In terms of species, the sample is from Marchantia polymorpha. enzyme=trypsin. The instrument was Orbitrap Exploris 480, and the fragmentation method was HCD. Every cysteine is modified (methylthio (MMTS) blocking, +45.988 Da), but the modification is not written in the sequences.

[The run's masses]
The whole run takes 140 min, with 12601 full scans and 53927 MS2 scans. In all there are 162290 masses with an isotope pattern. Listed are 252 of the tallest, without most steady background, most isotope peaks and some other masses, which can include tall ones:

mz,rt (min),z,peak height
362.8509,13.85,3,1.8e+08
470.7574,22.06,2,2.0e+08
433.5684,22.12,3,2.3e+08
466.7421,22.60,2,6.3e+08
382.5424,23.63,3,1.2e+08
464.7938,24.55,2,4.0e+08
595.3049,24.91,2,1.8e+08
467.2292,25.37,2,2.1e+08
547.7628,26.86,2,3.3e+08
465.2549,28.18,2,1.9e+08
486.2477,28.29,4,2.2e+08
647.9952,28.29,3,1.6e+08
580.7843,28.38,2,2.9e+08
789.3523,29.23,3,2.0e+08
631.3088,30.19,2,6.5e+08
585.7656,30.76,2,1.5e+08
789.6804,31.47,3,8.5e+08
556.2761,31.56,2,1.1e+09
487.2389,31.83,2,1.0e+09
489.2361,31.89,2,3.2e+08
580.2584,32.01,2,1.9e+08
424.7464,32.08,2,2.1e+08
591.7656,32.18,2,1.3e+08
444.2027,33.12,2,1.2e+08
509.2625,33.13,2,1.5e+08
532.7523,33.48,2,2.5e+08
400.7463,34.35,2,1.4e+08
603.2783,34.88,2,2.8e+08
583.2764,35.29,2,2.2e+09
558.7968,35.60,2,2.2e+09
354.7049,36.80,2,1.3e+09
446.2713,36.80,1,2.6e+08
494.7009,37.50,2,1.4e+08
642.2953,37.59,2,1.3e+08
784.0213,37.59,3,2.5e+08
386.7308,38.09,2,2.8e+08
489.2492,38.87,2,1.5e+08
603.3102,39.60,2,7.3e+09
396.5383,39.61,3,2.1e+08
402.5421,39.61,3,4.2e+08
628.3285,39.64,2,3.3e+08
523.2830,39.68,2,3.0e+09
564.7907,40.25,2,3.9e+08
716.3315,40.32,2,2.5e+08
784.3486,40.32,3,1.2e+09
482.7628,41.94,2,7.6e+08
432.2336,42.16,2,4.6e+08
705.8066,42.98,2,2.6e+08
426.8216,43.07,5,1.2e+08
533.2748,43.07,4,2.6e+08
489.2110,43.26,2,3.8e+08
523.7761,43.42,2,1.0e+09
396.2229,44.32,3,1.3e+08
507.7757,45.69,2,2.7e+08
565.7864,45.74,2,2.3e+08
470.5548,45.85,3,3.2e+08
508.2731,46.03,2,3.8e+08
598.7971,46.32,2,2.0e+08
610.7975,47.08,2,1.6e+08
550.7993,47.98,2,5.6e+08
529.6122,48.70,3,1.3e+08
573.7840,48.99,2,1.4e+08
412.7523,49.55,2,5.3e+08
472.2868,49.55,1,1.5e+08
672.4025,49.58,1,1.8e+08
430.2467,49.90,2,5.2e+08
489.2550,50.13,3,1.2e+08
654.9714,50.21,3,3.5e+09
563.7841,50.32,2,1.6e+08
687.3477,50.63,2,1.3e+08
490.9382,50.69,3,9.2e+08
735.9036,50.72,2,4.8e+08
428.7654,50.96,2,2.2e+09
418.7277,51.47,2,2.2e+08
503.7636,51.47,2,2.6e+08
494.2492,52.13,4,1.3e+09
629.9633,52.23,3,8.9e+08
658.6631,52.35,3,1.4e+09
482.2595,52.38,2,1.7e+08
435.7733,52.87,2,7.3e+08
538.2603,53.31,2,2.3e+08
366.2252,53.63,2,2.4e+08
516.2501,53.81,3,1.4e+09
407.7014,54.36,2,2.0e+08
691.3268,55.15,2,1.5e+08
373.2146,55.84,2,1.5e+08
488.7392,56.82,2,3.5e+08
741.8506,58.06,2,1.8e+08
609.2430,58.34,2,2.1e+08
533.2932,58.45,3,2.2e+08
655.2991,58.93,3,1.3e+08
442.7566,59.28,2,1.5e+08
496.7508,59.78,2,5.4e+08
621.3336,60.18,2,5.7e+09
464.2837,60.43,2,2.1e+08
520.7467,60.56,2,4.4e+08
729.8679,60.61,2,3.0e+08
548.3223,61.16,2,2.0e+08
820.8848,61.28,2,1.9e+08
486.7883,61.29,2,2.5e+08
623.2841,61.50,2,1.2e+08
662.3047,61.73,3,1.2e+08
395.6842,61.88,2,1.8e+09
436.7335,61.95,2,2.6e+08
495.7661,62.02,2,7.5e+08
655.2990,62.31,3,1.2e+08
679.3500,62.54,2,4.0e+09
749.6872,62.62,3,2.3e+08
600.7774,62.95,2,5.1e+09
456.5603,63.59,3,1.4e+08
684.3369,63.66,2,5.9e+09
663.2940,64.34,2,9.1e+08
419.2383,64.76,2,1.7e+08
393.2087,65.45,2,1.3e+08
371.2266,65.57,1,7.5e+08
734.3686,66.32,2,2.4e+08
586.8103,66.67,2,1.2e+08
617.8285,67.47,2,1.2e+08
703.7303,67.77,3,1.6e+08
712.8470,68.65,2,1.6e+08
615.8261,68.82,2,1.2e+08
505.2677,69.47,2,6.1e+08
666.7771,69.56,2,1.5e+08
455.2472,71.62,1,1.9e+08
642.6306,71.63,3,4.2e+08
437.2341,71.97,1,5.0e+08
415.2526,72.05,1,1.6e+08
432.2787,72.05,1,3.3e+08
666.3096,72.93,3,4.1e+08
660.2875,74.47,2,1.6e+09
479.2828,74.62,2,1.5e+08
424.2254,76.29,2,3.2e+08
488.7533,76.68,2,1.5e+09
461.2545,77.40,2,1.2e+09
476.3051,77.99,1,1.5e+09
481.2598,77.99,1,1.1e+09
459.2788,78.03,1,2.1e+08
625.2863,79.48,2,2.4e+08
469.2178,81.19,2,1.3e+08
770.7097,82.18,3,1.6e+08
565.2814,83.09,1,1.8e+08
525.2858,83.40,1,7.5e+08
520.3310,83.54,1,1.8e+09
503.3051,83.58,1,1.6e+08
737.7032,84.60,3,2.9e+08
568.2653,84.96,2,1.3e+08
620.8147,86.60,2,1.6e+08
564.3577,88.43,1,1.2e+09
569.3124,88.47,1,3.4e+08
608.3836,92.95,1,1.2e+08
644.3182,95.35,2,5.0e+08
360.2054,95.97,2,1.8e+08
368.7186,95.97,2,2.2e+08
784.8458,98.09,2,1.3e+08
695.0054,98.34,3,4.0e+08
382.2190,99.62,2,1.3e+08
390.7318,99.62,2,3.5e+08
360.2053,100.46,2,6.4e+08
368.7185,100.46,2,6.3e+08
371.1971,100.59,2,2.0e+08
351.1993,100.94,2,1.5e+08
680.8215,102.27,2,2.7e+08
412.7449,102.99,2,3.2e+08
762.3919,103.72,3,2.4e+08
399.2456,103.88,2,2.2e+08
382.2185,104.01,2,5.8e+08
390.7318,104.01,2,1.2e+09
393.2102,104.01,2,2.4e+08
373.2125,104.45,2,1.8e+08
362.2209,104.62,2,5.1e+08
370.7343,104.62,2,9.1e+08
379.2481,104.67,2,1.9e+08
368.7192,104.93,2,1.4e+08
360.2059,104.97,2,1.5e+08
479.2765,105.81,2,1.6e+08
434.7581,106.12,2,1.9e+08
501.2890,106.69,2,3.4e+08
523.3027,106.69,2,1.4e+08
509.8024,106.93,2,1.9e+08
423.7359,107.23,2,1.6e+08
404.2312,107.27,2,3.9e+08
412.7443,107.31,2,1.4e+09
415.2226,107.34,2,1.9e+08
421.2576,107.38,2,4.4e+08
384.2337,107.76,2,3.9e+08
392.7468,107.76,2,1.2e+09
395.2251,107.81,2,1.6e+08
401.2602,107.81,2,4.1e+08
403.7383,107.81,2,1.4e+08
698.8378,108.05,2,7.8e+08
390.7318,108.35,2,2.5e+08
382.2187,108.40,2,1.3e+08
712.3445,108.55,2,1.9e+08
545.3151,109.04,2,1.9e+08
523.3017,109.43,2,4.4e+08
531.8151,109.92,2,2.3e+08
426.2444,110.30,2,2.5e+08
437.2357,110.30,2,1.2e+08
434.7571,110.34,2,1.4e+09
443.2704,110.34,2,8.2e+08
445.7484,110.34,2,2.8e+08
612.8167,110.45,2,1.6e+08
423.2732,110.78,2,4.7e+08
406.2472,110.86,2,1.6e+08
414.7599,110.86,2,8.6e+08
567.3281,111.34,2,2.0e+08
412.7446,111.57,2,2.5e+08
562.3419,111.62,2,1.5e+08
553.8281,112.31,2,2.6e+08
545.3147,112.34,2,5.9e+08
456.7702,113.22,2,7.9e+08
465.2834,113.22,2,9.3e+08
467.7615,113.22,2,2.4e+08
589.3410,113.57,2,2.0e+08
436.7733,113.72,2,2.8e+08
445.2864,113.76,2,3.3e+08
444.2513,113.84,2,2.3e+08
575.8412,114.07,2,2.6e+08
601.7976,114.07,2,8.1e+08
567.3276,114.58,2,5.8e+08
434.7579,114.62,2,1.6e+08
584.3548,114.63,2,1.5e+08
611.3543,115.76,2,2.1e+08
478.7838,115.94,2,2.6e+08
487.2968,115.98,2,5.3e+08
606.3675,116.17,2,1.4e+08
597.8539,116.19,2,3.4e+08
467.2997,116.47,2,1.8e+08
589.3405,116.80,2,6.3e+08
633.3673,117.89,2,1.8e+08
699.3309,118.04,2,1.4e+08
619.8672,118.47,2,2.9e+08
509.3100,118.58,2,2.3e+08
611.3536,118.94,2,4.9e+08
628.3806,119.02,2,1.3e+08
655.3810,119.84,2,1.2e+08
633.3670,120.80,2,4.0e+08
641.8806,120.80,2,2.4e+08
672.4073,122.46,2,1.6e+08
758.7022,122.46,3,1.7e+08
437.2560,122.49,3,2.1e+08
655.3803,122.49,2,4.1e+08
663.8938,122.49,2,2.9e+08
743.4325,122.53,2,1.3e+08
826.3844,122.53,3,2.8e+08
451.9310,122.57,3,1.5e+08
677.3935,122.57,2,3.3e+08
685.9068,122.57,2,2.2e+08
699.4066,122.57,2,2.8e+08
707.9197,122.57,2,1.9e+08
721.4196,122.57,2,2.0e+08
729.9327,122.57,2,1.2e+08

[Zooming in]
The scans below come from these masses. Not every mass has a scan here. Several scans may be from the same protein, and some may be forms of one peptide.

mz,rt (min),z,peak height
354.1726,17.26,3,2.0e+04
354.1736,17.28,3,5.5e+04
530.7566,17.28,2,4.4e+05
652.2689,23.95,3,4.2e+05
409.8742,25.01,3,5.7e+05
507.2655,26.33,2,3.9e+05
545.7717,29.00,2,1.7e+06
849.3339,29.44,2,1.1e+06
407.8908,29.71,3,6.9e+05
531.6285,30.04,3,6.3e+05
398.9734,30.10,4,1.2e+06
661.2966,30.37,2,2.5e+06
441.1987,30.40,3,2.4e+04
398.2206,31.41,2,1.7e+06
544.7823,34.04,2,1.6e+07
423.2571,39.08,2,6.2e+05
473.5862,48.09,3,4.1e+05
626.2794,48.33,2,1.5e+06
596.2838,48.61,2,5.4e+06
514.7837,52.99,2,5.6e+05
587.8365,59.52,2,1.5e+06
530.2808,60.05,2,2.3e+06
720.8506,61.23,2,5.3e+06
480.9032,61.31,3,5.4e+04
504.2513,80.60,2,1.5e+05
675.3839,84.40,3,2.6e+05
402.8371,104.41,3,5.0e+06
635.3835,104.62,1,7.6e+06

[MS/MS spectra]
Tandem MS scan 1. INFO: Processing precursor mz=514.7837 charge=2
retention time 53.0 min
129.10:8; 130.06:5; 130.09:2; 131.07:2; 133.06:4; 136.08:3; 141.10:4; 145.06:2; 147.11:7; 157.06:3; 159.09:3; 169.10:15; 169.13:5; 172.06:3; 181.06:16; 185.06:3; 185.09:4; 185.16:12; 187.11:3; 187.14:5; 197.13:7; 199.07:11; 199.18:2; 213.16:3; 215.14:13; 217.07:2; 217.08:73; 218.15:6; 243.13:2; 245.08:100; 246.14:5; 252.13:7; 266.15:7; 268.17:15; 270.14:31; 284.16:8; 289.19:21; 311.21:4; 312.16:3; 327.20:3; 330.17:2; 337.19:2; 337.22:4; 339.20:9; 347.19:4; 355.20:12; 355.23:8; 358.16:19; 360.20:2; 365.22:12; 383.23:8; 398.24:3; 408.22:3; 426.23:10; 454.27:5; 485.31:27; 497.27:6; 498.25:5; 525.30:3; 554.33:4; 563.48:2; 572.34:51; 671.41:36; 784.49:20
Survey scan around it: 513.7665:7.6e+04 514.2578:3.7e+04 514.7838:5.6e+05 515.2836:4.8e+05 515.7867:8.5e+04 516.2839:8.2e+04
Matched peaks: 147.11 -> y1 +K | 218.15 -> y2 +A | 289.19 -> y3 +A | 485.31 -> y5 +PV | 572.34 -> y6 +S | 671.41 -> y7 +V | 784.49 -> y8 +L | 245.08 -> b2 +DE | 358.16 -> b3 +L | 129.10 -> y1-H2O | 130.09 -> y1-NH3 | 554.33 -> y6-H2O | 327.20 -> y7-H2O²⁺ | 217.08 -> a2 | 330.17 -> a3 | 169.10 -> internal-VS-H2O | 169.13 -> internal-PV-CO | 185.09 -> internal-SP | 185.16 -> internal-LV-CO | 187.11 -> internal-VS | 197.13 -> internal-PV | 213.16 -> internal-LV | 215.14 -> internal-EL-CO | 243.13 -> internal-EL | 266.15 -> internal-VSP-H2O | 268.17 -> internal-PVA | 284.16 -> internal-VSP | 339.20 -> internal-PVAA | 355.20 -> internal-SPVA | 383.23 -> internal-VSPV
Peptide: DELVSPVAAK, 99%
Protein: Uncharacterized protein (Mp_6g02820, A0AAF6BMW8)

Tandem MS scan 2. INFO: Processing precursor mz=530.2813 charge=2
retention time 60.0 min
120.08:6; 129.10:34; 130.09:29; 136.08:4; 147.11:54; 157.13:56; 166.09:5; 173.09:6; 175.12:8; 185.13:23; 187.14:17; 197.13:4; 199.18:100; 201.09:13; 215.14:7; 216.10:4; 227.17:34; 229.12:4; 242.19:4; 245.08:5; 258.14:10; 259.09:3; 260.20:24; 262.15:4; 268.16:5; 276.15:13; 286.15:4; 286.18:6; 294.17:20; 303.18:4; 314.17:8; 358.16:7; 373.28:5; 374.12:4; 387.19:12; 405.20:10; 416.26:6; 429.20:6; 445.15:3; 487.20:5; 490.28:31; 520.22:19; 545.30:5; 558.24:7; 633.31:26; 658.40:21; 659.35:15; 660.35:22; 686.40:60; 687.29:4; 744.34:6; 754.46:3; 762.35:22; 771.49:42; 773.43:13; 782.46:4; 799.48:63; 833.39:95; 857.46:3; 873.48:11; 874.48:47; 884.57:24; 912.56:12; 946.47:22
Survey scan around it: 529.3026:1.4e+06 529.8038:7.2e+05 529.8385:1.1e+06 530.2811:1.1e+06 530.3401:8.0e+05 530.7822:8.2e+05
Matched peaks: 147.11 -> y1 +K | 276.15 -> y2 +E | 405.20 -> y3 +E | 520.22 -> y4 +D | 633.31 -> y5 +L | 762.35 -> y6 +E | 833.39 -> y7 +A | 946.47 -> y8 +L | 227.17 -> b2 +LL | 129.10 -> y1-H2O | 130.09 -> y1-NH3 | 258.14 -> y2-H2O | 387.19 -> y3-H2O | 744.34 -> y6-H2O | 199.18 -> a2 | 314.17 -> internal-LAE | 358.16 -> internal-ELD | 374.12 -> internal-DEE | 429.20 -> internal-AELD | 487.20 -> internal-ELDE
Peptide: LLAELDEEK, 99%
Protein: Uncharacterized protein (Mp_6g02820, A0AAF6BMW8)
Probable co-eluting peptide: AITLNEIQR, charge 2, m/z 529.30; its peaks: 175.12 -> y1 | 185.13 -> b2 | 286.18 -> b3 | 303.18 -> y2 | 416.26 -> y3 | 545.30 -> y4 | 659.35 -> y5 | 873.48 -> y7

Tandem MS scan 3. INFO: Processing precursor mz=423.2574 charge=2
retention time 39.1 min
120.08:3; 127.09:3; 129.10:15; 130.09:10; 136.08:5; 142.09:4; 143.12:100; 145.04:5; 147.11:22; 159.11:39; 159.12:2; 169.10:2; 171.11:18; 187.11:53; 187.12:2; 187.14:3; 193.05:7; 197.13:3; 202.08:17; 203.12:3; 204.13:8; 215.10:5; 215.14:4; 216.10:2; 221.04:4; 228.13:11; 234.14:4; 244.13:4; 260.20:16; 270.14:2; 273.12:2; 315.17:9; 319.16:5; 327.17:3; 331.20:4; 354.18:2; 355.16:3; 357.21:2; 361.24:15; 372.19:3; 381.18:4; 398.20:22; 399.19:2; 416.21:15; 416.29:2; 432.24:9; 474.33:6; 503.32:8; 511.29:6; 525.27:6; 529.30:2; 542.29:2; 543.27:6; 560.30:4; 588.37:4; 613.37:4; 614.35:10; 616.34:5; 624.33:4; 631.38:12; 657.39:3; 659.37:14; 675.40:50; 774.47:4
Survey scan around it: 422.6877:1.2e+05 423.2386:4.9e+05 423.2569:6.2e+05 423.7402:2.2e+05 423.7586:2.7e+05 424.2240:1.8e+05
Matched peaks: 147.11 -> y1 +K | 260.20 -> y2 +I | 361.24 -> y3 +T | 474.33 -> y4 +I | 588.37 -> y5 +N | 675.40 -> y6 +S | 774.47 -> y7 +V | 171.11 -> b2 +AV | 372.19 -> b4 +SN | 129.10 -> y1-H2O | 130.09 -> y1-NH3 | 657.39 -> y6-H2O | 354.18 -> b4-H2O | 355.16 -> b4-NH3 | 143.12 -> a2 | 159.11 -> internal-VS-CO | 169.10 -> internal-VS-H2O | 187.11 -> internal-VS | 187.14 -> internal-IT-CO | 197.13 -> internal-IT-H2O | 202.08 -> internal-SN | 215.14 -> internal-IT | 228.13 -> internal-NI | 315.17 -> internal-SNI | 416.21 -> internal-SNIT
Peptide: AVSNITIK, 99%
Protein: Serine/threonine-protein phosphatase (MARPO_YB0007, A0A2R6VWR4)

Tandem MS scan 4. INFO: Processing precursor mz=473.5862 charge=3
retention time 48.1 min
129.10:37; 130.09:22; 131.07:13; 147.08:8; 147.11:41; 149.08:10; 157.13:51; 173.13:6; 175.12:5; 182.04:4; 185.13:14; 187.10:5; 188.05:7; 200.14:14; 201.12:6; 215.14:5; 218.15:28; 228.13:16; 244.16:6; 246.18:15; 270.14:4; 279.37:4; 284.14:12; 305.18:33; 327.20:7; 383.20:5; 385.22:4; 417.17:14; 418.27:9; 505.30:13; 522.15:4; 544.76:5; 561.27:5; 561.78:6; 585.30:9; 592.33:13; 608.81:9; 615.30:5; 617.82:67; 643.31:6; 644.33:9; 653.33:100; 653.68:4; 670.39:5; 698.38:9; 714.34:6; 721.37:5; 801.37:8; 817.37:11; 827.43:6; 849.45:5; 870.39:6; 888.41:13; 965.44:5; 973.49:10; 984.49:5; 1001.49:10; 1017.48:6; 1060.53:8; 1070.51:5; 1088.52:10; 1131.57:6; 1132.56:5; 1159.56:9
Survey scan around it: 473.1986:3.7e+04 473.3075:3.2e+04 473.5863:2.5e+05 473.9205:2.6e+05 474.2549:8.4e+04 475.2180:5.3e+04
Matched peaks: 147.11 -> y1 +K | 218.15 -> y2 +A | 305.18 -> y3 +S | 418.27 -> y4 +L | 505.30 -> y5 +S | 592.33 -> y6 +S | 721.37 -> y7 +E | 965.44 -> y9 +DE | 561.27 -> y10²⁺ +R | 617.82 -> y11²⁺ +I | 653.33 -> y12²⁺ +A | 185.13 -> b2 +LA | 698.38 -> b6 | 827.43 -> b7 +E | 1001.49 -> b9 +SS | 129.10 -> y1-H2O | 130.09 -> y1-NH3 | 200.14 -> y2-H2O | 201.12 -> y2-NH3 | 608.81 -> y11-H2O²⁺ | 644.33 -> y12-H2O²⁺ | 157.13 -> a2 | 670.39 -> a6 | 973.49 -> a9 | 385.22 -> internal-IRD | 561.78 -> y10²⁺+i
Peptide: LAIRDEESSLSAK, 99%
Protein: Uncharacterized protein (AXG93_1200s1160, A0A176WK65)

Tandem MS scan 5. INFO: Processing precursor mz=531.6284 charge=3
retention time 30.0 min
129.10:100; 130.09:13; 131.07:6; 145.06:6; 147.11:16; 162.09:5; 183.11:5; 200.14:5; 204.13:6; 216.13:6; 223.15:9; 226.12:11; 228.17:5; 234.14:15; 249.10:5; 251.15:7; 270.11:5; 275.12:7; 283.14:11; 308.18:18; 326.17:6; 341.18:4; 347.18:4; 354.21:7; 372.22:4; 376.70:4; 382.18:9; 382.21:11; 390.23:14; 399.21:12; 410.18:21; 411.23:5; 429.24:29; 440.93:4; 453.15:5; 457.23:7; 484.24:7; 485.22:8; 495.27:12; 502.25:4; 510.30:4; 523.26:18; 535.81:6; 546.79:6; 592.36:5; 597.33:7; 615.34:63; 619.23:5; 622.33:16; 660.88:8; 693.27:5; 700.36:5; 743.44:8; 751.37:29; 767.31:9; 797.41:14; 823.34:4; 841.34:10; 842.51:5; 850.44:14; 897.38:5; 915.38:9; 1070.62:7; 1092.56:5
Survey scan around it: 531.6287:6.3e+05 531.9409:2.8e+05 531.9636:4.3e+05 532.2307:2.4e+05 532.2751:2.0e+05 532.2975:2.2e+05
Matched peaks: 147.11 -> y1 +K | 234.14 -> y2 +S | 390.23 -> y4 +GV | 615.34 -> y6 +PQ | 308.18 -> y6²⁺ | 743.44 -> y7 +K | 372.22 -> y7²⁺ | 842.51 -> y8 +V | 1070.62 -> y10 +VE | 535.81 -> y10²⁺ | 592.36 -> y11²⁺ +I | 660.88 -> y12²⁺ +H | 440.93 -> y12³⁺ | 145.06 -> b2 +SG | 410.18 -> b4 +QH | 523.26 -> b5 +I | 622.33 -> b6 +V | 751.37 -> b7 +E | 850.44 -> b8 +V | 129.10 -> y1-H2O | 130.09 -> y1-NH3 | 216.13 -> y2-H2O | 597.33 -> y6-H2O | 382.18 -> a4 | 495.27 -> a5 | 223.15 -> internal-HI-CO | 226.12 -> internal-PQ | 228.17 -> internal-VK | 251.15 -> internal-HI | 283.14 -> internal-PQG | 354.21 -> internal-KPQ | 382.21 -> internal-PQGV | 411.23 -> internal-KPQG
Peptide: SGQHIVEVKPQGVSK, 99%
Protein: a variant or close relative of alpha,alpha-trehalose-phosphate synthase (UDP-forming) (AXG93_2852s1030, A0A176WKJ3)

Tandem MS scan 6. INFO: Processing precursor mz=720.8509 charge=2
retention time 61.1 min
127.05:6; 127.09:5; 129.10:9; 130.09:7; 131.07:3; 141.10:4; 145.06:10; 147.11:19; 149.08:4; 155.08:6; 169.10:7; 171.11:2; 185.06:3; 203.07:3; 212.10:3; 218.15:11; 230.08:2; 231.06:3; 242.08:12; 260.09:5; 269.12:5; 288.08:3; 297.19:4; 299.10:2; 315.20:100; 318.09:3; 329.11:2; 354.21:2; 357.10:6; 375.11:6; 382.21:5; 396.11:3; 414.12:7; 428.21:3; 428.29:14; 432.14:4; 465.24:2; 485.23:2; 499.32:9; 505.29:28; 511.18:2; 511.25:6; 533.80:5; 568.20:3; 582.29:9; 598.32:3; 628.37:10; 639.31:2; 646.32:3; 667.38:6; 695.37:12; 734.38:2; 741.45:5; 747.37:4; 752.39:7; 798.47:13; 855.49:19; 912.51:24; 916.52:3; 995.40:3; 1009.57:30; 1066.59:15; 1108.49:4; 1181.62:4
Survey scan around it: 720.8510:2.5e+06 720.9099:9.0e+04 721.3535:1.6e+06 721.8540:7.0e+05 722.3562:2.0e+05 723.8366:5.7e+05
Matched peaks: 147.11 -> y1 +K | 218.15 -> y2 +A | 315.20 -> y3 +P | 428.29 -> y4 +L | 499.32 -> y5 +A | 628.37 -> y6 +E | 741.45 -> y7 +L | 798.47 -> y8 +G | 855.49 -> y9 +G | 912.51 -> y10 +G | 1009.57 -> y11 +P | 505.29 -> y11²⁺ | 1066.59 -> y12 +G | 533.80 -> y12²⁺ | 1181.62 -> y13 +D | 145.06 -> b2 +GS | 260.09 -> b3 +D | 375.11 -> b4 +D | 432.14 -> b5 +G | 129.10 -> y1-H2O | 130.09 -> y1-NH3 | 297.19 -> y3-H2O | 127.05 -> b2-H2O | 242.08 -> b3-H2O | 357.10 -> b4-H2O | 414.12 -> b5-H2O | 511.18 -> b6-H2O | 568.20 -> b7-H2O | 995.40 -> b12-H2O | 1108.49 -> b13-H2O | 127.09 -> internal-GP-CO | 141.10 -> internal-PA-CO | 155.08 -> internal-GP | 169.10 -> internal-PA | 171.11 -> internal-GL | 185.06 -> internal-SD-H2O | 203.07 -> internal-SD | 212.10 -> internal-GPG | 231.06 -> internal-DD | 269.12 -> internal-GPGG | 288.08 -> internal-DDG | 318.09 -> internal-SDD | 382.21 -> internal-PGGGL | 511.25 -> internal-PGGGLE
Peptide: GSDDGPGGGLEALPAK, 99%
Protein: Uncharacterized protein (Mp_6g02820, A0AAF6BMW8)

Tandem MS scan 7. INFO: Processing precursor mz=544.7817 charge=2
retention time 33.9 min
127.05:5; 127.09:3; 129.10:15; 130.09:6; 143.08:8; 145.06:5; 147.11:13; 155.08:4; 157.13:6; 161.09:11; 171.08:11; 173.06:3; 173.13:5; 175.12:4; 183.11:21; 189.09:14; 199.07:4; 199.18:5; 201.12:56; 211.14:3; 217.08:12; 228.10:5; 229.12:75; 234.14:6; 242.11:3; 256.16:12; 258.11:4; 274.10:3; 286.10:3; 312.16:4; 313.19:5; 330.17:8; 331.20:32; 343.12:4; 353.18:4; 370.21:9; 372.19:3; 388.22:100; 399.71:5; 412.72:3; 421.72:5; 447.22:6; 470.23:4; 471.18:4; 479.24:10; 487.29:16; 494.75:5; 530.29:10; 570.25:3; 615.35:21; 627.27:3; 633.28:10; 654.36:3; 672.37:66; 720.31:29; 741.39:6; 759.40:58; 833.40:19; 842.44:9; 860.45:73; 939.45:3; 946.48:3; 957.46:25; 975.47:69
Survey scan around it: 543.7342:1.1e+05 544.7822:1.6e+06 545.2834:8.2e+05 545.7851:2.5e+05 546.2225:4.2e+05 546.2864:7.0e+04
Matched peaks: 147.11 -> y1 +K | 234.14 -> y2 +S | 331.20 -> y3 +P | 388.22 -> y4 +G | 487.29 -> y5 +V | 615.35 -> y7 +AG | 672.37 -> y8 +G | 759.40 -> y9 +S | 860.45 -> y10 +T | 975.47 -> y11 +D | 229.12 -> b2 +ID | 330.17 -> b3 +T | 129.10 -> y1-H2O | 130.09 -> y1-NH3 | 313.19 -> y3-H2O | 370.21 -> y4-H2O | 654.36 -> y8-H2O | 741.39 -> y9-H2O | 842.44 -> y10-H2O | 421.72 -> y10-H2O²⁺ | 957.46 -> y11-H2O | 479.24 -> y11-H2O²⁺ | 312.16 -> b3-H2O | 201.12 -> a2 | 127.05 -> internal-SG-H2O | 127.09 -> internal-GP-CO | 145.06 -> internal-SG | 155.08 -> internal-GP | 161.09 -> internal-TS-CO | 171.08 -> internal-TS-H2O | 189.09 -> internal-TS | 199.07 -> internal-DT-H2O | 217.08 -> internal-DT | 242.11 -> internal-GPS
Peptide: IDTSGAGVGPSK, 99%
Protein: SMP-LTD domain-containing protein (Mp_1g08670, A0AAF6AN09)

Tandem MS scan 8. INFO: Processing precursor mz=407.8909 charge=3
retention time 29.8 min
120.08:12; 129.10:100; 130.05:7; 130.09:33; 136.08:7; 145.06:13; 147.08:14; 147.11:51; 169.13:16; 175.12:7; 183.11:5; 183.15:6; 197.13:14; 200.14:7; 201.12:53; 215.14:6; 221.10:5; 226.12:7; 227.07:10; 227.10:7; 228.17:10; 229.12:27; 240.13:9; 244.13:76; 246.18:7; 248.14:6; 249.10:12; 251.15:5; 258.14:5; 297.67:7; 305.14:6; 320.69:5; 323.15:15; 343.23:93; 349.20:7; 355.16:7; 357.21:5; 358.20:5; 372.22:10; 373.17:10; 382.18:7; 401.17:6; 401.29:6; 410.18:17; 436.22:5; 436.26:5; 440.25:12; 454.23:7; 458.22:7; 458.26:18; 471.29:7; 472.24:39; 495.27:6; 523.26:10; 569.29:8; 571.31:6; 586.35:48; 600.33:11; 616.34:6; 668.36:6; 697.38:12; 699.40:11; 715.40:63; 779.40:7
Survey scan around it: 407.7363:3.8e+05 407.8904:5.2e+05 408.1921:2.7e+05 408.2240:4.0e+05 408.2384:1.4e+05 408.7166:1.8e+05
Against scan 5, this peptide measures about 371.21 Da lighter. The peaks in common include that scan's b2, b4 and b5. Moved by the same mass: scan 5's y6 to 244.13 (y2 here), y7 to 372.22 (y3 here), y8 to 471.29 (y4 here), y10 to 699.40 (y6 here).
Matched peaks: 147.08 -> y1 +Q | 244.13 -> y2 +P | 372.22 -> y3 +K | 471.29 -> y4 +V | 600.33 -> y5 +E | 699.40 -> y6 +V | 145.06 -> b2 +SG | 410.18 -> b4 +QH | 523.26 -> b5 +I | 130.05 -> y1-NH3 | 226.12 -> y2-H2O | 227.10 -> y2-NH3 | 382.18 -> a4 | 495.27 -> a5
Peptide: SGQHIVEVKPQ, 99%
Protein: alpha,alpha-trehalose-phosphate synthase (UDP-forming) (AXG93_2852s1030, A0A176WKJ3)

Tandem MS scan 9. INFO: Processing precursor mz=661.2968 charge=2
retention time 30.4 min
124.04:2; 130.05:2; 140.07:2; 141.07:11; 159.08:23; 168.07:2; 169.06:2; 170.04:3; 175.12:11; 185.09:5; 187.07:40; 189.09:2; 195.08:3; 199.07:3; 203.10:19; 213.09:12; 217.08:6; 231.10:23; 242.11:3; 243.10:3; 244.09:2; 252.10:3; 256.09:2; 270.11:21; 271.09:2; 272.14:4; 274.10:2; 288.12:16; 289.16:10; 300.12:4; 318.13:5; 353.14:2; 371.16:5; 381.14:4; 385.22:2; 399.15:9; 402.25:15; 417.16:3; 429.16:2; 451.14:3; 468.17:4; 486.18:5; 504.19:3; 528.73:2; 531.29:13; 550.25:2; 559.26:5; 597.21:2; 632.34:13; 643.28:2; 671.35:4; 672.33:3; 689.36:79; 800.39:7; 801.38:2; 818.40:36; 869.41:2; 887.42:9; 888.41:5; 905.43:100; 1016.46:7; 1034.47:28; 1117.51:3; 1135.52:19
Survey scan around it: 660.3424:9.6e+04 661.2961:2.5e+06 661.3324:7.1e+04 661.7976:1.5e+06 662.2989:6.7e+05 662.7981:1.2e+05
Matched peaks: 175.12 -> y1 +R | 289.16 -> y2 +N | 402.25 -> y3 +L | 531.29 -> y4 +E | 632.34 -> y5 +T | 689.36 -> y6 +G | 818.40 -> y7 +E | 905.43 -> y8 +S | 1034.47 -> y9 +E | 1135.52 -> y10 +T | 187.07 -> b2 +GE | 288.12 -> b3 +T | 417.16 -> b4 +E | 504.19 -> b5 +S | 272.14 -> y2-NH3 | 385.22 -> y3-NH3 | 671.35 -> y6-H2O | 672.33 -> y6-NH3 | 800.39 -> y7-H2O | 887.42 -> y8-H2O | 888.41 -> y8-NH3 | 1016.46 -> y9-H2O | 1117.51 -> y10-H2O | 559.26 -> y10-H2O²⁺ | 169.06 -> b2-H2O | 270.11 -> b3-H2O | 399.15 -> b4-H2O | 486.18 -> b5-H2O | 159.08 -> a2 | 189.09 -> internal-ES-CO | 199.07 -> internal-ES-H2O | 203.10 -> internal-ET-CO | 213.09 -> internal-ET-H2O | 217.08 -> internal-ES | 231.10 -> internal-ET | 256.09 -> internal-SEG-H2O | 274.10 -> internal-SEG | 300.12 -> internal-TES-H2O | 318.13 -> internal-TES
Peptide: GETESEGTELNR, 99%
Protein: Uncharacterized protein (Mp_6g02820, A0AAF6BMW8)

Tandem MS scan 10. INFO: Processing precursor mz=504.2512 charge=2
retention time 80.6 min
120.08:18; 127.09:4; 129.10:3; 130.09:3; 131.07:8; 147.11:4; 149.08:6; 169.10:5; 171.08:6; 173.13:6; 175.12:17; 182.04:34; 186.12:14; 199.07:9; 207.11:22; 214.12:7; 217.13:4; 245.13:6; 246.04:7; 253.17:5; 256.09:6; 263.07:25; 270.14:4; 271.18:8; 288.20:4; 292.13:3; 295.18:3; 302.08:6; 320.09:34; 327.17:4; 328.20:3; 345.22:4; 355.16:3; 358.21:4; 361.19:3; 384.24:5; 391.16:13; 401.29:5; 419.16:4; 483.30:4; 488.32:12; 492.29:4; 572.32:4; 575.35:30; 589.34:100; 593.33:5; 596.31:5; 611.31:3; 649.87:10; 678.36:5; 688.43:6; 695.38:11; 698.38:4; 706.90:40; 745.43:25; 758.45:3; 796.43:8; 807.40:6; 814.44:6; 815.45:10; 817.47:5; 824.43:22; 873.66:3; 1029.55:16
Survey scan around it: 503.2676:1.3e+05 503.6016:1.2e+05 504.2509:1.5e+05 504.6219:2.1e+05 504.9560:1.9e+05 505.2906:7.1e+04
Matched peaks: 175.12 -> y1 +R | 345.22 -> y3 +LG | 492.29 -> y4 +F | 589.34 -> y5 +P | 295.18 -> y5²⁺ | 745.43 -> y7 +GV | 263.07 -> b2 +DM[Oxidation] | 320.09 -> b3 +G | 419.16 -> b4 +V | 328.20 -> y3-NH3 | 572.32 -> y5-NH3 | 199.07 -> b2-CH4SO | 256.09 -> b3-CH4SO | 302.08 -> b3-H2O | 355.16 -> b4-CH4SO | 391.16 -> a4 | 358.21 -> internal-PFL | 120.08 -> Imm-F
Peptide: DM[Oxidation]GVPFLGR, 98%
Protein: Cytosolic Fe-S cluster assembly factor NBP35 (NBP35, A0A176VSU4)
Probable co-eluting peptide: VNIRPDEISSIIR, charge 3, m/z 504.62; its peaks: 214.12 -> b2 | 288.20 -> y2 | 401.29 -> y3 | 483.30 -> b4 | 488.32 -> y4 | 575.35 -> y5 | 695.38 -> b6 | 817.47 -> y7 | 824.43 -> b7 | 1029.55 -> y9

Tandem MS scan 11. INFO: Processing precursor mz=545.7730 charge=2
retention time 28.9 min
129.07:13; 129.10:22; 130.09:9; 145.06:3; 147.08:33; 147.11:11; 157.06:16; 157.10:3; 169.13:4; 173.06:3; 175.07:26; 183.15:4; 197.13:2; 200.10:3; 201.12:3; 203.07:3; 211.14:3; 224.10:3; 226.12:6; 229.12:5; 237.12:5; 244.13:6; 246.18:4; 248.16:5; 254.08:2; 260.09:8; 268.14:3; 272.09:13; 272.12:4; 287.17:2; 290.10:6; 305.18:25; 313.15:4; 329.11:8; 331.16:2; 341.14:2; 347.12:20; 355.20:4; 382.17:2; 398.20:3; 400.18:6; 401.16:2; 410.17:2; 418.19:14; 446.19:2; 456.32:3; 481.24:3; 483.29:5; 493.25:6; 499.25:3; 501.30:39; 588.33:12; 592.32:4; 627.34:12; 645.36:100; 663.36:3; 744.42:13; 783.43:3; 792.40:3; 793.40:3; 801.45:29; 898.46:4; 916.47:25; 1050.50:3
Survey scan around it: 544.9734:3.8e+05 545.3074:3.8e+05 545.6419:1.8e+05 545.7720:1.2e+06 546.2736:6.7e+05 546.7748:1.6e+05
Matched peaks: 147.11 -> y1 +K | 246.18 -> y2 +V | 588.33 -> y5 +QDV | 175.07 -> b2 +SS | 290.10 -> b3 +D | 347.12 -> b4 +G | 129.10 -> y1-H2O | 130.09 -> y1-NH3 | 493.25 -> y9-H2O²⁺ | 157.06 -> b2-H2O | 272.09 -> b3-H2O | 329.11 -> b4-H2O | 147.08 -> a2 | 260.09 -> internal-SDG
Peptide: SSDGRQDVVK, 60%
Protein: SMP-LTD domain-containing protein (Mp_1g08670, A0AAF6AN09), if the peptide is right

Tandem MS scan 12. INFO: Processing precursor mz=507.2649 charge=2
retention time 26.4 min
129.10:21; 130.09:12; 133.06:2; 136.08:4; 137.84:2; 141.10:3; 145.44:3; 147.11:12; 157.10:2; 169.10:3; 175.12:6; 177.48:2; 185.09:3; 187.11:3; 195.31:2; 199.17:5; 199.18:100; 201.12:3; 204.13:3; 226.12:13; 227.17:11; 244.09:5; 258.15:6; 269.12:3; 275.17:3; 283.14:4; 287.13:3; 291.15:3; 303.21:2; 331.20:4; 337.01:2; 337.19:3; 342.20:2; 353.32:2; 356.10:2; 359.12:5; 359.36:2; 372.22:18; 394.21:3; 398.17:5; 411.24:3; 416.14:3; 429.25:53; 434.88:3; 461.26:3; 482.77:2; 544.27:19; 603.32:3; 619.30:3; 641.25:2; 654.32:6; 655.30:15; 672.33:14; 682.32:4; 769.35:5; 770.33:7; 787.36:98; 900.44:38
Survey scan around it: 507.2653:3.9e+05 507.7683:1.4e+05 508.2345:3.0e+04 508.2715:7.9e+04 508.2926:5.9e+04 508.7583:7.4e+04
Matched peaks: 147.11 -> y1 +K | 275.17 -> y2 +Q | 372.22 -> y3 +P | 429.25 -> y4 +G | 544.27 -> y5 +D | 672.33 -> y6 +Q | 787.36 -> y7 +D | 900.44 -> y8 +I | 227.17 -> b2 +II | 342.20 -> b3 +D | 129.10 -> y1-H2O | 130.09 -> y1-NH3 | 258.15 -> y2-NH3 | 411.24 -> y4-H2O | 654.32 -> y6-H2O | 655.30 -> y6-NH3 | 769.35 -> y7-H2O | 770.33 -> y7-NH3 | 199.18 -> a2 | 226.12 -> internal-PQ | 244.09 -> internal-DQ | 283.14 -> internal-GPQ | 359.12 -> internal-DQD | 398.17 -> internal-QDGP | 416.14 -> internal-DQDG
Peptide: IIDQDGPQK, 99%
Protein: Uncharacterized protein (AXG93_4773s1570, A0A176WKM7)

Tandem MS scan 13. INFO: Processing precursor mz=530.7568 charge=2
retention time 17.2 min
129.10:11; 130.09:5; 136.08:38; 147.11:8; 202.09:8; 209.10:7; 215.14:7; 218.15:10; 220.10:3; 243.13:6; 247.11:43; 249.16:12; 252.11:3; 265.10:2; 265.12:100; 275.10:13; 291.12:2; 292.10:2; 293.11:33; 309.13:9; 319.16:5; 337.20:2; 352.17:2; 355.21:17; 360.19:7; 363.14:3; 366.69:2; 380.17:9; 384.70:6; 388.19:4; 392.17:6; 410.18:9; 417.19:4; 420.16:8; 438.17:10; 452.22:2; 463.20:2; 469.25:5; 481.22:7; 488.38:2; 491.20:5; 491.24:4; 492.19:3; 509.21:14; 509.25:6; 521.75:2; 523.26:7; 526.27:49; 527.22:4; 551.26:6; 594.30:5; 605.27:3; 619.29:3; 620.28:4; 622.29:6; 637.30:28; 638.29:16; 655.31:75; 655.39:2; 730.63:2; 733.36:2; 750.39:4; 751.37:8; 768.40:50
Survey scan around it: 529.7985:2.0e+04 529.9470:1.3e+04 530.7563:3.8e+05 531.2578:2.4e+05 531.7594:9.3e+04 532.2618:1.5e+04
Matched peaks: 147.11 -> y1 +K | 218.15 -> y2 +A | 355.21 -> y3 +H | 469.25 -> y4 +N | 526.27 -> y5 +G | 655.31 -> y6 +E | 768.40 -> y7 +I | 384.70 -> y7²⁺ | 293.11 -> b2 +EY | 129.10 -> y1-H2O | 130.09 -> y1-NH3 | 337.20 -> y3-H2O | 452.22 -> y4-NH3 | 509.25 -> y5-NH3 | 637.30 -> y6-H2O | 638.29 -> y6-NH3 | 319.16 -> y6-H2O²⁺ | 750.39 -> y7-H2O | 751.37 -> y7-NH3 | 275.10 -> b2-H2O | 388.19 -> b3-H2O | 265.12 -> a2 | 521.75 -> precursor-H2O²⁺ | 209.10 -> internal-HA | 215.14 -> internal-IE-CO | 243.13 -> internal-IE | 252.11 -> internal-NH | 309.13 -> internal-GNH | 380.17 -> internal-GNHA | 438.17 -> internal-EGNH | 136.08 -> Imm-Y
Peptide: EYIEGNHAK, 99%
Protein: 3-oxo-5-alpha-steroid 4-dehydrogenase C-terminal domain-containing protein (Mp_1g18200, A0AAF6ARH1)

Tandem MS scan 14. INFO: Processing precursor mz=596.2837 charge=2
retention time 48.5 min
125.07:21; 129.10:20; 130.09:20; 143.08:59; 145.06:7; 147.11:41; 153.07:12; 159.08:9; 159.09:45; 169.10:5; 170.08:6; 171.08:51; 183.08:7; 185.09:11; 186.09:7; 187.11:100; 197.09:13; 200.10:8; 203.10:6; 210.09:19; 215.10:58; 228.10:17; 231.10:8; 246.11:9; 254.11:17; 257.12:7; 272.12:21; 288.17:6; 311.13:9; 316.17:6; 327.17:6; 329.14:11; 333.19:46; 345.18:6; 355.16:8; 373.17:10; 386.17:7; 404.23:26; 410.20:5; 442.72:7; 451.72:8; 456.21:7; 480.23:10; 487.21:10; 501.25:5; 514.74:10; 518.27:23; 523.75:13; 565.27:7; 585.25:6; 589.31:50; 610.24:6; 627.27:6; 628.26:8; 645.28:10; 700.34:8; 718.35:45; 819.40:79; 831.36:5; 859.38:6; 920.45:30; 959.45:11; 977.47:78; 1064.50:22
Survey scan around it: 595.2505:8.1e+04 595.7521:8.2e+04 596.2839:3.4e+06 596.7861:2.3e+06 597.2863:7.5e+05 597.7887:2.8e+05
Matched peaks: 147.11 -> y1 +K | 333.19 -> y2 +W | 518.27 -> y4 +QG | 920.45 -> y8 | 977.47 -> y9 +G | 215.10 -> b2 +VD | 272.12 -> b3 +G | 859.38 -> b9 | 129.10 -> y1-H2O | 130.09 -> y1-NH3 | 316.17 -> y2-NH3 | 501.25 -> y4-NH3 | 451.72 -> y8-H2O²⁺ | 959.45 -> y9-H2O | 480.23 -> y9-H2O²⁺ | 197.09 -> b2-H2O | 254.11 -> b3-H2O | 187.11 -> a2 | 186.09 -> internal-QG | 373.17 -> internal-GDLS | 159.09 -> Imm-W
Peptide: VDGDLSSQGWK, 75%
Protein: Uncharacterized protein (AXG93_1712s1590, A0A176VYV2), if the peptide is right

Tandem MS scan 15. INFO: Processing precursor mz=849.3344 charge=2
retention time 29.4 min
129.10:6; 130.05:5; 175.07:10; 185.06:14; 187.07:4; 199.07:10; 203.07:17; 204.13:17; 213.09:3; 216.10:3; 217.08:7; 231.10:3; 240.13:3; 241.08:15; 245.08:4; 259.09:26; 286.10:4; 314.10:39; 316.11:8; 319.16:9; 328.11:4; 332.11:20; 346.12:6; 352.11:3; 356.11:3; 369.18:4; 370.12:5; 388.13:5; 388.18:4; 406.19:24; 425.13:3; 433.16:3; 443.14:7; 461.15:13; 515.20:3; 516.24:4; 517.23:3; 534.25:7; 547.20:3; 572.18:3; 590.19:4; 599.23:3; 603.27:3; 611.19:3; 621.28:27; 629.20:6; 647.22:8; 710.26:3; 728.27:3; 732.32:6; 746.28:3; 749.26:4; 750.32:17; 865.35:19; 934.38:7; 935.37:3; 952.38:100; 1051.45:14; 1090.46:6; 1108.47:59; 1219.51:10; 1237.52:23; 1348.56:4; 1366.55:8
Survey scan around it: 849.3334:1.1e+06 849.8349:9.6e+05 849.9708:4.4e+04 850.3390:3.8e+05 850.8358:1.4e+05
Matched peaks: 204.13 -> y2 +GK | 319.16 -> y3 +D | 406.19 -> y4 +S | 534.25 -> y5 +Q | 621.28 -> y6 +S | 750.32 -> y7 +E | 865.35 -> y8 +D | 952.38 -> y9 +S | 1051.45 -> y10 +V | 1108.47 -> y11 +G | 1237.52 -> y12 +E | 1366.55 -> y13 +E | 203.07 -> b2 +DS | 332.11 -> b3 +E | 461.15 -> b4 +E | 590.19 -> b5 +E | 647.22 -> b6 +G | 746.28 -> b7 +V | 129.10 -> y1-H2O | 388.18 -> y4-H2O | 516.24 -> y5-H2O | 517.23 -> y5-NH3 | 603.27 -> y6-H2O | 732.32 -> y7-H2O | 934.38 -> y9-H2O | 935.37 -> y9-NH3 | 1090.46 -> y11-H2O | 1219.51 -> y12-H2O | 1348.56 -> y13-H2O | 185.06 -> b2-H2O | 314.10 -> b3-H2O | 443.14 -> b4-H2O | 572.18 -> b5-H2O | 629.20 -> b6-H2O | 728.27 -> b7-H2O | 175.07 -> a2 | 433.16 -> a4 | 187.07 -> internal-EG | 199.07 -> internal-SE-H2O | 216.10 -> internal-SQ | 217.08 -> internal-SE | 231.10 -> internal-EE-CO | 241.08 -> internal-EE-H2O | 245.08 -> internal-DE | 259.09 -> internal-EE | 316.11 -> internal-EEG | 328.11 -> internal-SEE-H2O | 346.12 -> internal-SEE | 370.12 -> internal-EEE-H2O | 388.13 -> internal-EEE
Peptide: DSEEEGVSDESQSDGK, 99%
Protein: J domain-containing protein (AXG93_4360s1070, A0A176W3W5)

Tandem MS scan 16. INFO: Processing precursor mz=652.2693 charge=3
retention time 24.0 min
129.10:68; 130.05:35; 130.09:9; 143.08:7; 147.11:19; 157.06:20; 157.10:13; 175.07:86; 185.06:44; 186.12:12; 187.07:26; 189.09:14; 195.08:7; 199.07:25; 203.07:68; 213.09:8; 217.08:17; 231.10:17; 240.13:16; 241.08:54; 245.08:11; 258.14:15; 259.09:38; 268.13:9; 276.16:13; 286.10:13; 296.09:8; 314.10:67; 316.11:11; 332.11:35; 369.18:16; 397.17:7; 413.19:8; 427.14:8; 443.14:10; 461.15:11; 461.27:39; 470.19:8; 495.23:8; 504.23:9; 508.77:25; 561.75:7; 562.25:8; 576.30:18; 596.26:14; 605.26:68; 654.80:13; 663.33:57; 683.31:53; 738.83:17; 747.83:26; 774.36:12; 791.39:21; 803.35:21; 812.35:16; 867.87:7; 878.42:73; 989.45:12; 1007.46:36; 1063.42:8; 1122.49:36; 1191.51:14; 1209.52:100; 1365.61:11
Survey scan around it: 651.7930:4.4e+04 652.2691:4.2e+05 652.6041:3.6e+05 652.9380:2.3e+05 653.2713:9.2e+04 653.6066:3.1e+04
Relative to scan 15, the neutral mass is about 257.13 Da heavier. Recurring here: that scan's b2, b3 and b4. Moved by the same mass: that scan's y2 to 461.27 (y4 here), y3 to 576.30 (y5 here), y4 to 663.33 (y6 here), y5 to 791.39 (y7 here), y6 to 878.42 (y8 here).
Matched peaks: 147.11 -> y1 +K | 276.16 -> y2 +E | 461.27 -> y4 +GK | 576.30 -> y5 +D | 663.33 -> y6 +S | 791.39 -> y7 +Q | 878.42 -> y8 +S | 1007.46 -> y9 +E | 504.23 -> y9²⁺ | 1122.49 -> y10 +D | 561.75 -> y10²⁺ | 1209.52 -> y11 +S | 605.26 -> y11²⁺ | 654.80 -> y12²⁺ +V | 1365.61 -> y13 +G | 683.31 -> y13²⁺ | 747.83 -> y14²⁺ +E | 812.35 -> y15²⁺ +E | 203.07 -> b2 +DS | 332.11 -> b3 +E | 461.15 -> b4 +E | 129.10 -> y1-H2O | 130.09 -> y1-NH3 | 258.14 -> y2-H2O | 774.36 -> y7-NH3 | 989.45 -> y9-H2O | 495.23 -> y9-H2O²⁺ | 1191.51 -> y11-H2O | 596.26 -> y11-H2O²⁺ | 738.83 -> y14-H2O²⁺ | 803.35 -> y15-H2O²⁺ | 867.87 -> y16-H2O²⁺ | 185.06 -> b2-H2O | 314.10 -> b3-H2O | 443.14 -> b4-H2O | 175.07 -> a2 | 157.10 -> internal-GV | 186.12 -> internal-GK | 187.07 -> internal-EG | 189.09 -> internal-SE-CO | 199.07 -> internal-SE-H2O | 217.08 -> internal-SE | 231.10 -> internal-EE-CO | 241.08 -> internal-EE-H2O | 245.08 -> internal-DE | 259.09 -> internal-EE | 316.11 -> internal-EEG | 562.25 -> y10²⁺+i
Peptide: DSEEEGVSDESQSDGKEK, 99%
Protein: J domain-containing protein (AXG93_4360s1070, A0A176W3W5)

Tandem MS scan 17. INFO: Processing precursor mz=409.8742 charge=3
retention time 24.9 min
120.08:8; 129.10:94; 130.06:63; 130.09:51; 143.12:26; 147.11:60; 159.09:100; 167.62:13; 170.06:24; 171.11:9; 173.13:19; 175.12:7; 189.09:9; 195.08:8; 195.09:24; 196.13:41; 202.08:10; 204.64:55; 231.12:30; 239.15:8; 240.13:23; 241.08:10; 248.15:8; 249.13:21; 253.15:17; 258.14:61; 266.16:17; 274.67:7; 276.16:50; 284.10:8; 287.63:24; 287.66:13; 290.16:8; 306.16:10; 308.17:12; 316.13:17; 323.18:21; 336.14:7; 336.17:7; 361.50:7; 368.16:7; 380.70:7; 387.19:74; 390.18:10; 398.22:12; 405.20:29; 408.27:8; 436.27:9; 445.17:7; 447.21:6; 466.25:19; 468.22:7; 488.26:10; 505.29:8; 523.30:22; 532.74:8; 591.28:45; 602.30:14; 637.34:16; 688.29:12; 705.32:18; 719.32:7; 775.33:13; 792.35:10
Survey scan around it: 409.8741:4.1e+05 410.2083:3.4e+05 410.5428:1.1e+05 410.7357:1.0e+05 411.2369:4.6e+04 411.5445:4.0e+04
Matched peaks: 147.11 -> y1 +K | 276.16 -> y2 +E | 405.20 -> y3 +E | 591.28 -> y4 +W | 705.32 -> y5 +N | 792.35 -> y6 +S | 266.16 -> b2 +KH | 323.18 -> b3 +G | 436.27 -> b4 +I | 523.30 -> b5 +S | 637.34 -> b6 +N | 129.10 -> y1-H2O | 130.09 -> y1-NH3 | 258.14 -> y2-H2O | 387.19 -> y3-H2O | 287.63 -> y4-NH3²⁺ | 688.29 -> y5-NH3 | 775.33 -> y6-NH3 | 249.13 -> b2-NH3 | 306.16 -> b3-NH3 | 505.29 -> b5-H2O | 253.15 -> b5-H2O²⁺ | 468.22 -> b8-NH3²⁺ | 532.74 -> b9-NH3²⁺ | 408.27 -> a4 | 143.12 -> internal-GI-CO | 171.11 -> internal-GI | 195.09 -> internal-HG | 202.08 -> internal-SN | 308.17 -> internal-HGI | 316.13 -> internal-WE | 445.17 -> internal-WEE | 159.09 -> Imm-W
Peptide: KHGISNWEEK, 99%
Protein: Uncharacterized protein (Mp_6g02820, A0AAF6BMW8)

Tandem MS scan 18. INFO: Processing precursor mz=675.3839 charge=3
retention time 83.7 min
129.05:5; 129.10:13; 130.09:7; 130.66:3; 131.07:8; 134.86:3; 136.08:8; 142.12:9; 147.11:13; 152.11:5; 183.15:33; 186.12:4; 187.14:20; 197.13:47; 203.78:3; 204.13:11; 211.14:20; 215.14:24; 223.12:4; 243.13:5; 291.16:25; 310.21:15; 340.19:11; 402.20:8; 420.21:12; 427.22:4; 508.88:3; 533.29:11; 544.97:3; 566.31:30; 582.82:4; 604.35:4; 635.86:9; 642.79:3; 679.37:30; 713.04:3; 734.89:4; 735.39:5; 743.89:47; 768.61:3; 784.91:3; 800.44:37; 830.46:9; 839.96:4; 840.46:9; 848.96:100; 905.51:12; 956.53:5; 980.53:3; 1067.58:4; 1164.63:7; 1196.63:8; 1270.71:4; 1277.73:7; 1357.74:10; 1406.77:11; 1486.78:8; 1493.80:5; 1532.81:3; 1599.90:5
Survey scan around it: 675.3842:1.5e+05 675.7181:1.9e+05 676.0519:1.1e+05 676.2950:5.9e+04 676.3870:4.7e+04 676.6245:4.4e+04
Matched peaks: 147.11 -> y1 +K | 204.13 -> y2 +G | 291.16 -> y3 +S | 420.21 -> y4 +E | 533.29 -> y5 +L | 830.46 -> y8 +PTV | 1270.71 -> y12 | 635.86 -> y12²⁺ | 1357.74 -> y13 +S | 679.37 -> y13²⁺ | 1486.78 -> y14 +E | 743.89 -> y14²⁺ | 800.44 -> y15²⁺ +L | 848.96 -> y16²⁺ +P | 566.31 -> y16³⁺ | 905.51 -> y17²⁺ +L | 215.14 -> b2 +LT | 129.10 -> y1-H2O | 130.09 -> y1-NH3 | 186.12 -> y2-H2O | 402.20 -> y4-H2O | 734.89 -> y14-H2O²⁺ | 839.96 -> y16-H2O²⁺ | 197.13 -> b2-H2O | 310.21 -> b3-H2O | 187.14 -> a2 | 183.15 -> internal-LP-CO | 211.14 -> internal-LP | 243.13 -> internal-LE | 340.19 -> internal-PLE | 427.22 -> internal-PLES | 735.39 -> y14-H2O²⁺+i
Peptide: LTLPLESGQVRPTVLESGK, 99%
Protein: 3-oxo-5-alpha-steroid 4-dehydrogenase C-terminal domain-containing protein (Mp_1g18200, A0AAF6ARH1)

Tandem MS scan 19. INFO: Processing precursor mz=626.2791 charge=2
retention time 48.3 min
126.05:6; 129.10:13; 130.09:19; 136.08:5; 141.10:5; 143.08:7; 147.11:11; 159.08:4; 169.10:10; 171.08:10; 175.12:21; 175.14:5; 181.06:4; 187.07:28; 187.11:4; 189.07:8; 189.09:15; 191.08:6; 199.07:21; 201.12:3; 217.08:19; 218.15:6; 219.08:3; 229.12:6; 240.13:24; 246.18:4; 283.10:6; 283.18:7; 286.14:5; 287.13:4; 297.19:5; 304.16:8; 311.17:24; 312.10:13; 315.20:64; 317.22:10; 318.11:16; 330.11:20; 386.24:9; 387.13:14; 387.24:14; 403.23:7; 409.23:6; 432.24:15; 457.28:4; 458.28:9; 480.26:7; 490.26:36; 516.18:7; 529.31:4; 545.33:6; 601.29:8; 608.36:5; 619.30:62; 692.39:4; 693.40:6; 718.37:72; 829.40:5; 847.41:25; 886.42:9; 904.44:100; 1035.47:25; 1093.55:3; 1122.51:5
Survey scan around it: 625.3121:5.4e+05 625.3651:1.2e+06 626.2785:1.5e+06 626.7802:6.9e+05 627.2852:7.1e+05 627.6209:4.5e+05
Matched peaks: 175.12 -> y1 +R | 304.16 -> y2 +E | 403.23 -> y3 +V | 490.26 -> y4 +S | 619.30 -> y5 +E | 718.37 -> y6 +V | 847.41 -> y7 +E | 904.44 -> y8 +G | 1035.47 -> y9 +M | 1122.51 -> y10 +S | 217.08 -> b2 +ES | 287.13 -> y2-NH3 | 601.29 -> y5-H2O | 829.40 -> y7-H2O | 886.42 -> y8-H2O | 199.07 -> b2-H2O | 330.11 -> b3-H2O | 387.13 -> b4-H2O | 516.18 -> b5-H2O | 189.09 -> a2 | 159.08 -> internal-GE-CO | 169.10 -> internal-SV-H2O | 187.07 -> internal-GE | 187.11 -> internal-SV | 189.07 -> internal-MG | 191.08 -> internal-SM-CO | 201.12 -> internal-EV-CO | 219.08 -> internal-SM | 229.12 -> internal-EV | 286.14 -> internal-GEV | 318.11 -> internal-MGE
Peptide: ESMGEVESVER, 99%
Protein: Serine/threonine-protein phosphatase (MARPO_YB0007, A0A2R6VWR4)

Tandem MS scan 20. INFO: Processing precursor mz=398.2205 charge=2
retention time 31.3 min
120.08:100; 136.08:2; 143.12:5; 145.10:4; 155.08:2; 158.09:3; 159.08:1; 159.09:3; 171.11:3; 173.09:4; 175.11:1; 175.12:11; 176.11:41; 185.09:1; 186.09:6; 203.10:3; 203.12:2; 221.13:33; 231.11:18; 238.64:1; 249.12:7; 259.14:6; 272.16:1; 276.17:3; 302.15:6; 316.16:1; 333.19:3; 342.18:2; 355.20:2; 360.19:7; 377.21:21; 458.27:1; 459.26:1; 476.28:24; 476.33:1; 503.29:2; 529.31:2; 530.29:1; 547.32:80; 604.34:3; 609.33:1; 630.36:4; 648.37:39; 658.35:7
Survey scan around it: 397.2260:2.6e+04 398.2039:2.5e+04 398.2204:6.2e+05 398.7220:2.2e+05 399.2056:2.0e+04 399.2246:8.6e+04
Matched peaks: 175.12 -> y1 +R | 276.17 -> y2 +T | 377.21 -> y3 +T | 476.28 -> y4 +V | 238.64 -> y4²⁺ | 547.32 -> y5 +A | 648.37 -> y6 +T | 249.12 -> b2 +FT | 158.09 -> y1-NH3 | 259.14 -> y2-NH3 | 360.19 -> y3-NH3 | 458.27 -> y4-H2O | 459.26 -> y4-NH3 | 529.31 -> y5-H2O | 530.29 -> y5-NH3 | 630.36 -> y6-H2O | 231.11 -> b2-H2O | 302.15 -> b3-H2O | 221.13 -> a2 | 143.12 -> internal-AV-CO | 145.10 -> internal-TA-CO | 155.08 -> internal-TA-H2O | 171.11 -> internal-AV | 173.09 -> internal-TA | 175.11 -> internal-TT-CO | 185.09 -> internal-TT-H2O | 203.10 -> internal-TT | 272.16 -> internal-TAV | 120.08 -> Imm-F
Peptide: FTAVTTR, 99%
Protein: J domain-containing protein (AXG93_4360s1070, A0A176W3W5)

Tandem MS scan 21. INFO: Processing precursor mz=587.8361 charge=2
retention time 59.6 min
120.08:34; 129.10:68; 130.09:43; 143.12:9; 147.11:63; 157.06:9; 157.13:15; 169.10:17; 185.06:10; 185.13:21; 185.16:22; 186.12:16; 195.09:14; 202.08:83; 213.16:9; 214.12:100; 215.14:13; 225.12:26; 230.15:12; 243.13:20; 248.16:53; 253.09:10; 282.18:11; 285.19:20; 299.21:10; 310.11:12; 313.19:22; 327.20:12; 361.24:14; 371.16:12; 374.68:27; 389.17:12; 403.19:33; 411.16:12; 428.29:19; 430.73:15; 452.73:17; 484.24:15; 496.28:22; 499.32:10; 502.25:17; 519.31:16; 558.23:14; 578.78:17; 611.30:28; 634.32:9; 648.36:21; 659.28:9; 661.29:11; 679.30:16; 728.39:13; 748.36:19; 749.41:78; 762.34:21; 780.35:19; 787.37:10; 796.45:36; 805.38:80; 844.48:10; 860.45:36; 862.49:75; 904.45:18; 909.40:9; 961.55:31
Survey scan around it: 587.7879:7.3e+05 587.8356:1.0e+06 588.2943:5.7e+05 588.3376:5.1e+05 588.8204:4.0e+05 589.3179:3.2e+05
Matched peaks: 147.11 -> y1 +K | 248.16 -> y2 +T | 361.24 -> y3 +I | 519.31 -> y5 +SA | 648.36 -> y6 +E | 749.41 -> y7 +T | 862.49 -> y8 +L | 961.55 -> y9 +V | 214.12 -> b3 +GGV | 313.19 -> b4 +V | 129.10 -> y1-H2O | 130.09 -> y1-NH3 | 230.15 -> y2-H2O | 844.48 -> y8-H2O | 186.12 -> a3 | 285.19 -> a4 | 389.17 -> internal-TESA
Peptide: GGVVLTESAITK, 99%
Protein: Very-long-chain 3-oxoacyl-CoA synthase (Mp_6g02350, A0AAF6BMQ2)

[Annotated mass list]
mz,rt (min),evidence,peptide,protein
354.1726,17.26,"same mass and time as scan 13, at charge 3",EYIEGNHAK,3-oxo-5-alpha-steroid 4-dehydrogenase C-terminal domain-containing protein (A0AAF6ARH1)
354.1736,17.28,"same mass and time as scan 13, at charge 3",EYIEGNHAK,3-oxo-5-alpha-steroid 4-dehydrogenase C-terminal domain-containing protein (A0AAF6ARH1)
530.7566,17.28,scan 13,EYIEGNHAK,3-oxo-5-alpha-steroid 4-dehydrogenase C-terminal domain-containing protein (A0AAF6ARH1)
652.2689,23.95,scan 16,DSEEEGVSDESQSDGKEK,J domain-containing protein (A0A176W3W5)
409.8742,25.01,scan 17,KHGISNWEEK,Uncharacterized protein (A0AAF6BMW8)
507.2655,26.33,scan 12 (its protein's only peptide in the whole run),IIDQDGPQK,Uncharacterized protein (A0A176WKM7) (rests on one peptide)
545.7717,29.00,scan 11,SSDGRQDVVK (uncertain),"SMP-LTD domain-containing protein (A0AAF6AN09), if the peptide is right"
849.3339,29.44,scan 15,DSEEEGVSDESQSDGK,J domain-containing protein (A0A176W3W5)
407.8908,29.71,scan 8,SGQHIVEVKPQ,"alpha,alpha-trehalose-phosphate synthase (UDP-forming) (A0A176WKJ3)"
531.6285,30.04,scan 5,SGQHIVEVKPQGVSK,"a variant or close relative of alpha,alpha-trehalose-phosphate synthase (UDP-forming) (A0A176WKJ3)"
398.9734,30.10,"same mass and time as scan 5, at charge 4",SGQHIVEVKPQGVSK,"a variant or close relative of alpha,alpha-trehalose-phosphate synthase (UDP-forming) (A0A176WKJ3)"
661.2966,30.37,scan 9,GETESEGTELNR,Uncharacterized protein (A0AAF6BMW8)
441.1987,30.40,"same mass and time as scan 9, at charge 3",GETESEGTELNR,Uncharacterized protein (A0AAF6BMW8)
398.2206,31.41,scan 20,FTAVTTR,J domain-containing protein (A0A176W3W5)
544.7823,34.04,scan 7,IDTSGAGVGPSK,SMP-LTD domain-containing protein (A0AAF6AN09)
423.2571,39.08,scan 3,AVSNITIK,Serine/threonine-protein phosphatase (A0A2R6VWR4)
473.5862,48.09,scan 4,LAIRDEESSLSAK,Uncharacterized protein (A0A176WK65)
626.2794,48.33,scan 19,ESMGEVESVER,Serine/threonine-protein phosphatase (A0A2R6VWR4)
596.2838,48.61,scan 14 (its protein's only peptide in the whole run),VDGDLSSQGWK (uncertain),"Uncharacterized protein (A0A176VYV2), if the peptide is right (rests on one peptide)"
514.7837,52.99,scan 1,DELVSPVAAK,Uncharacterized protein (A0AAF6BMW8)
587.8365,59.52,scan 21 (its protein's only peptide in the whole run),GGVVLTESAITK,Very-long-chain 3-oxoacyl-CoA synthase (A0AAF6BMQ2) (rests on one peptide)
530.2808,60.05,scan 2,LLAELDEEK,Uncharacterized protein (A0AAF6BMW8)
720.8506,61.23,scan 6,GSDDGPGGGLEALPAK,Uncharacterized protein (A0AAF6BMW8)
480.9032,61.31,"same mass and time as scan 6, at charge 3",GSDDGPGGGLEALPAK,Uncharacterized protein (A0AAF6BMW8)
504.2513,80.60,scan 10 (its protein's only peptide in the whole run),DM[Oxidation]GVPFLGR,NBP35 (rests on one peptide)
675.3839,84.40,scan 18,LTLPLESGQVRPTVLESGK,3-oxo-5-alpha-steroid 4-dehydrogenase C-terminal domain-containing protein (A0AAF6ARH1)
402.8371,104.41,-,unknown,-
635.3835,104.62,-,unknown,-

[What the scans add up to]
- Scans 1, 2, 6, 9 and 17: 5 peptides of Uncharacterized protein (Mp_6g02820, A0AAF6BMW8). These scans cover residues 7-22, 53-61, 127-136, 150-161 and 363-372 of its 931 residues.
- Scans 3 and 19: 2 peptides of Serine/threonine-protein phosphatase (MARPO_YB0007, A0A2R6VWR4). These scans cover residues 527-537 and 555-562 of its 992 residues.
- Scans 5 and 8: 2 peptides of alpha,alpha-trehalose-phosphate synthase (UDP-forming) (AXG93_2852s1030, A0A176WKJ3) or of its close relatives.
- Scans 13 and 18: 2 peptides of 3-oxo-5-alpha-steroid 4-dehydrogenase C-terminal domain-containing protein (Mp_1g18200, A0AAF6ARH1). These scans cover residues 47-65 and 69-77 of its 308 residues.
- Scans 15, 16 and 20: 3 peptides of J domain-containing protein (AXG93_4360s1070, A0A176W3W5). These scans cover residues 325-331 and 383-400 of its 420 residues.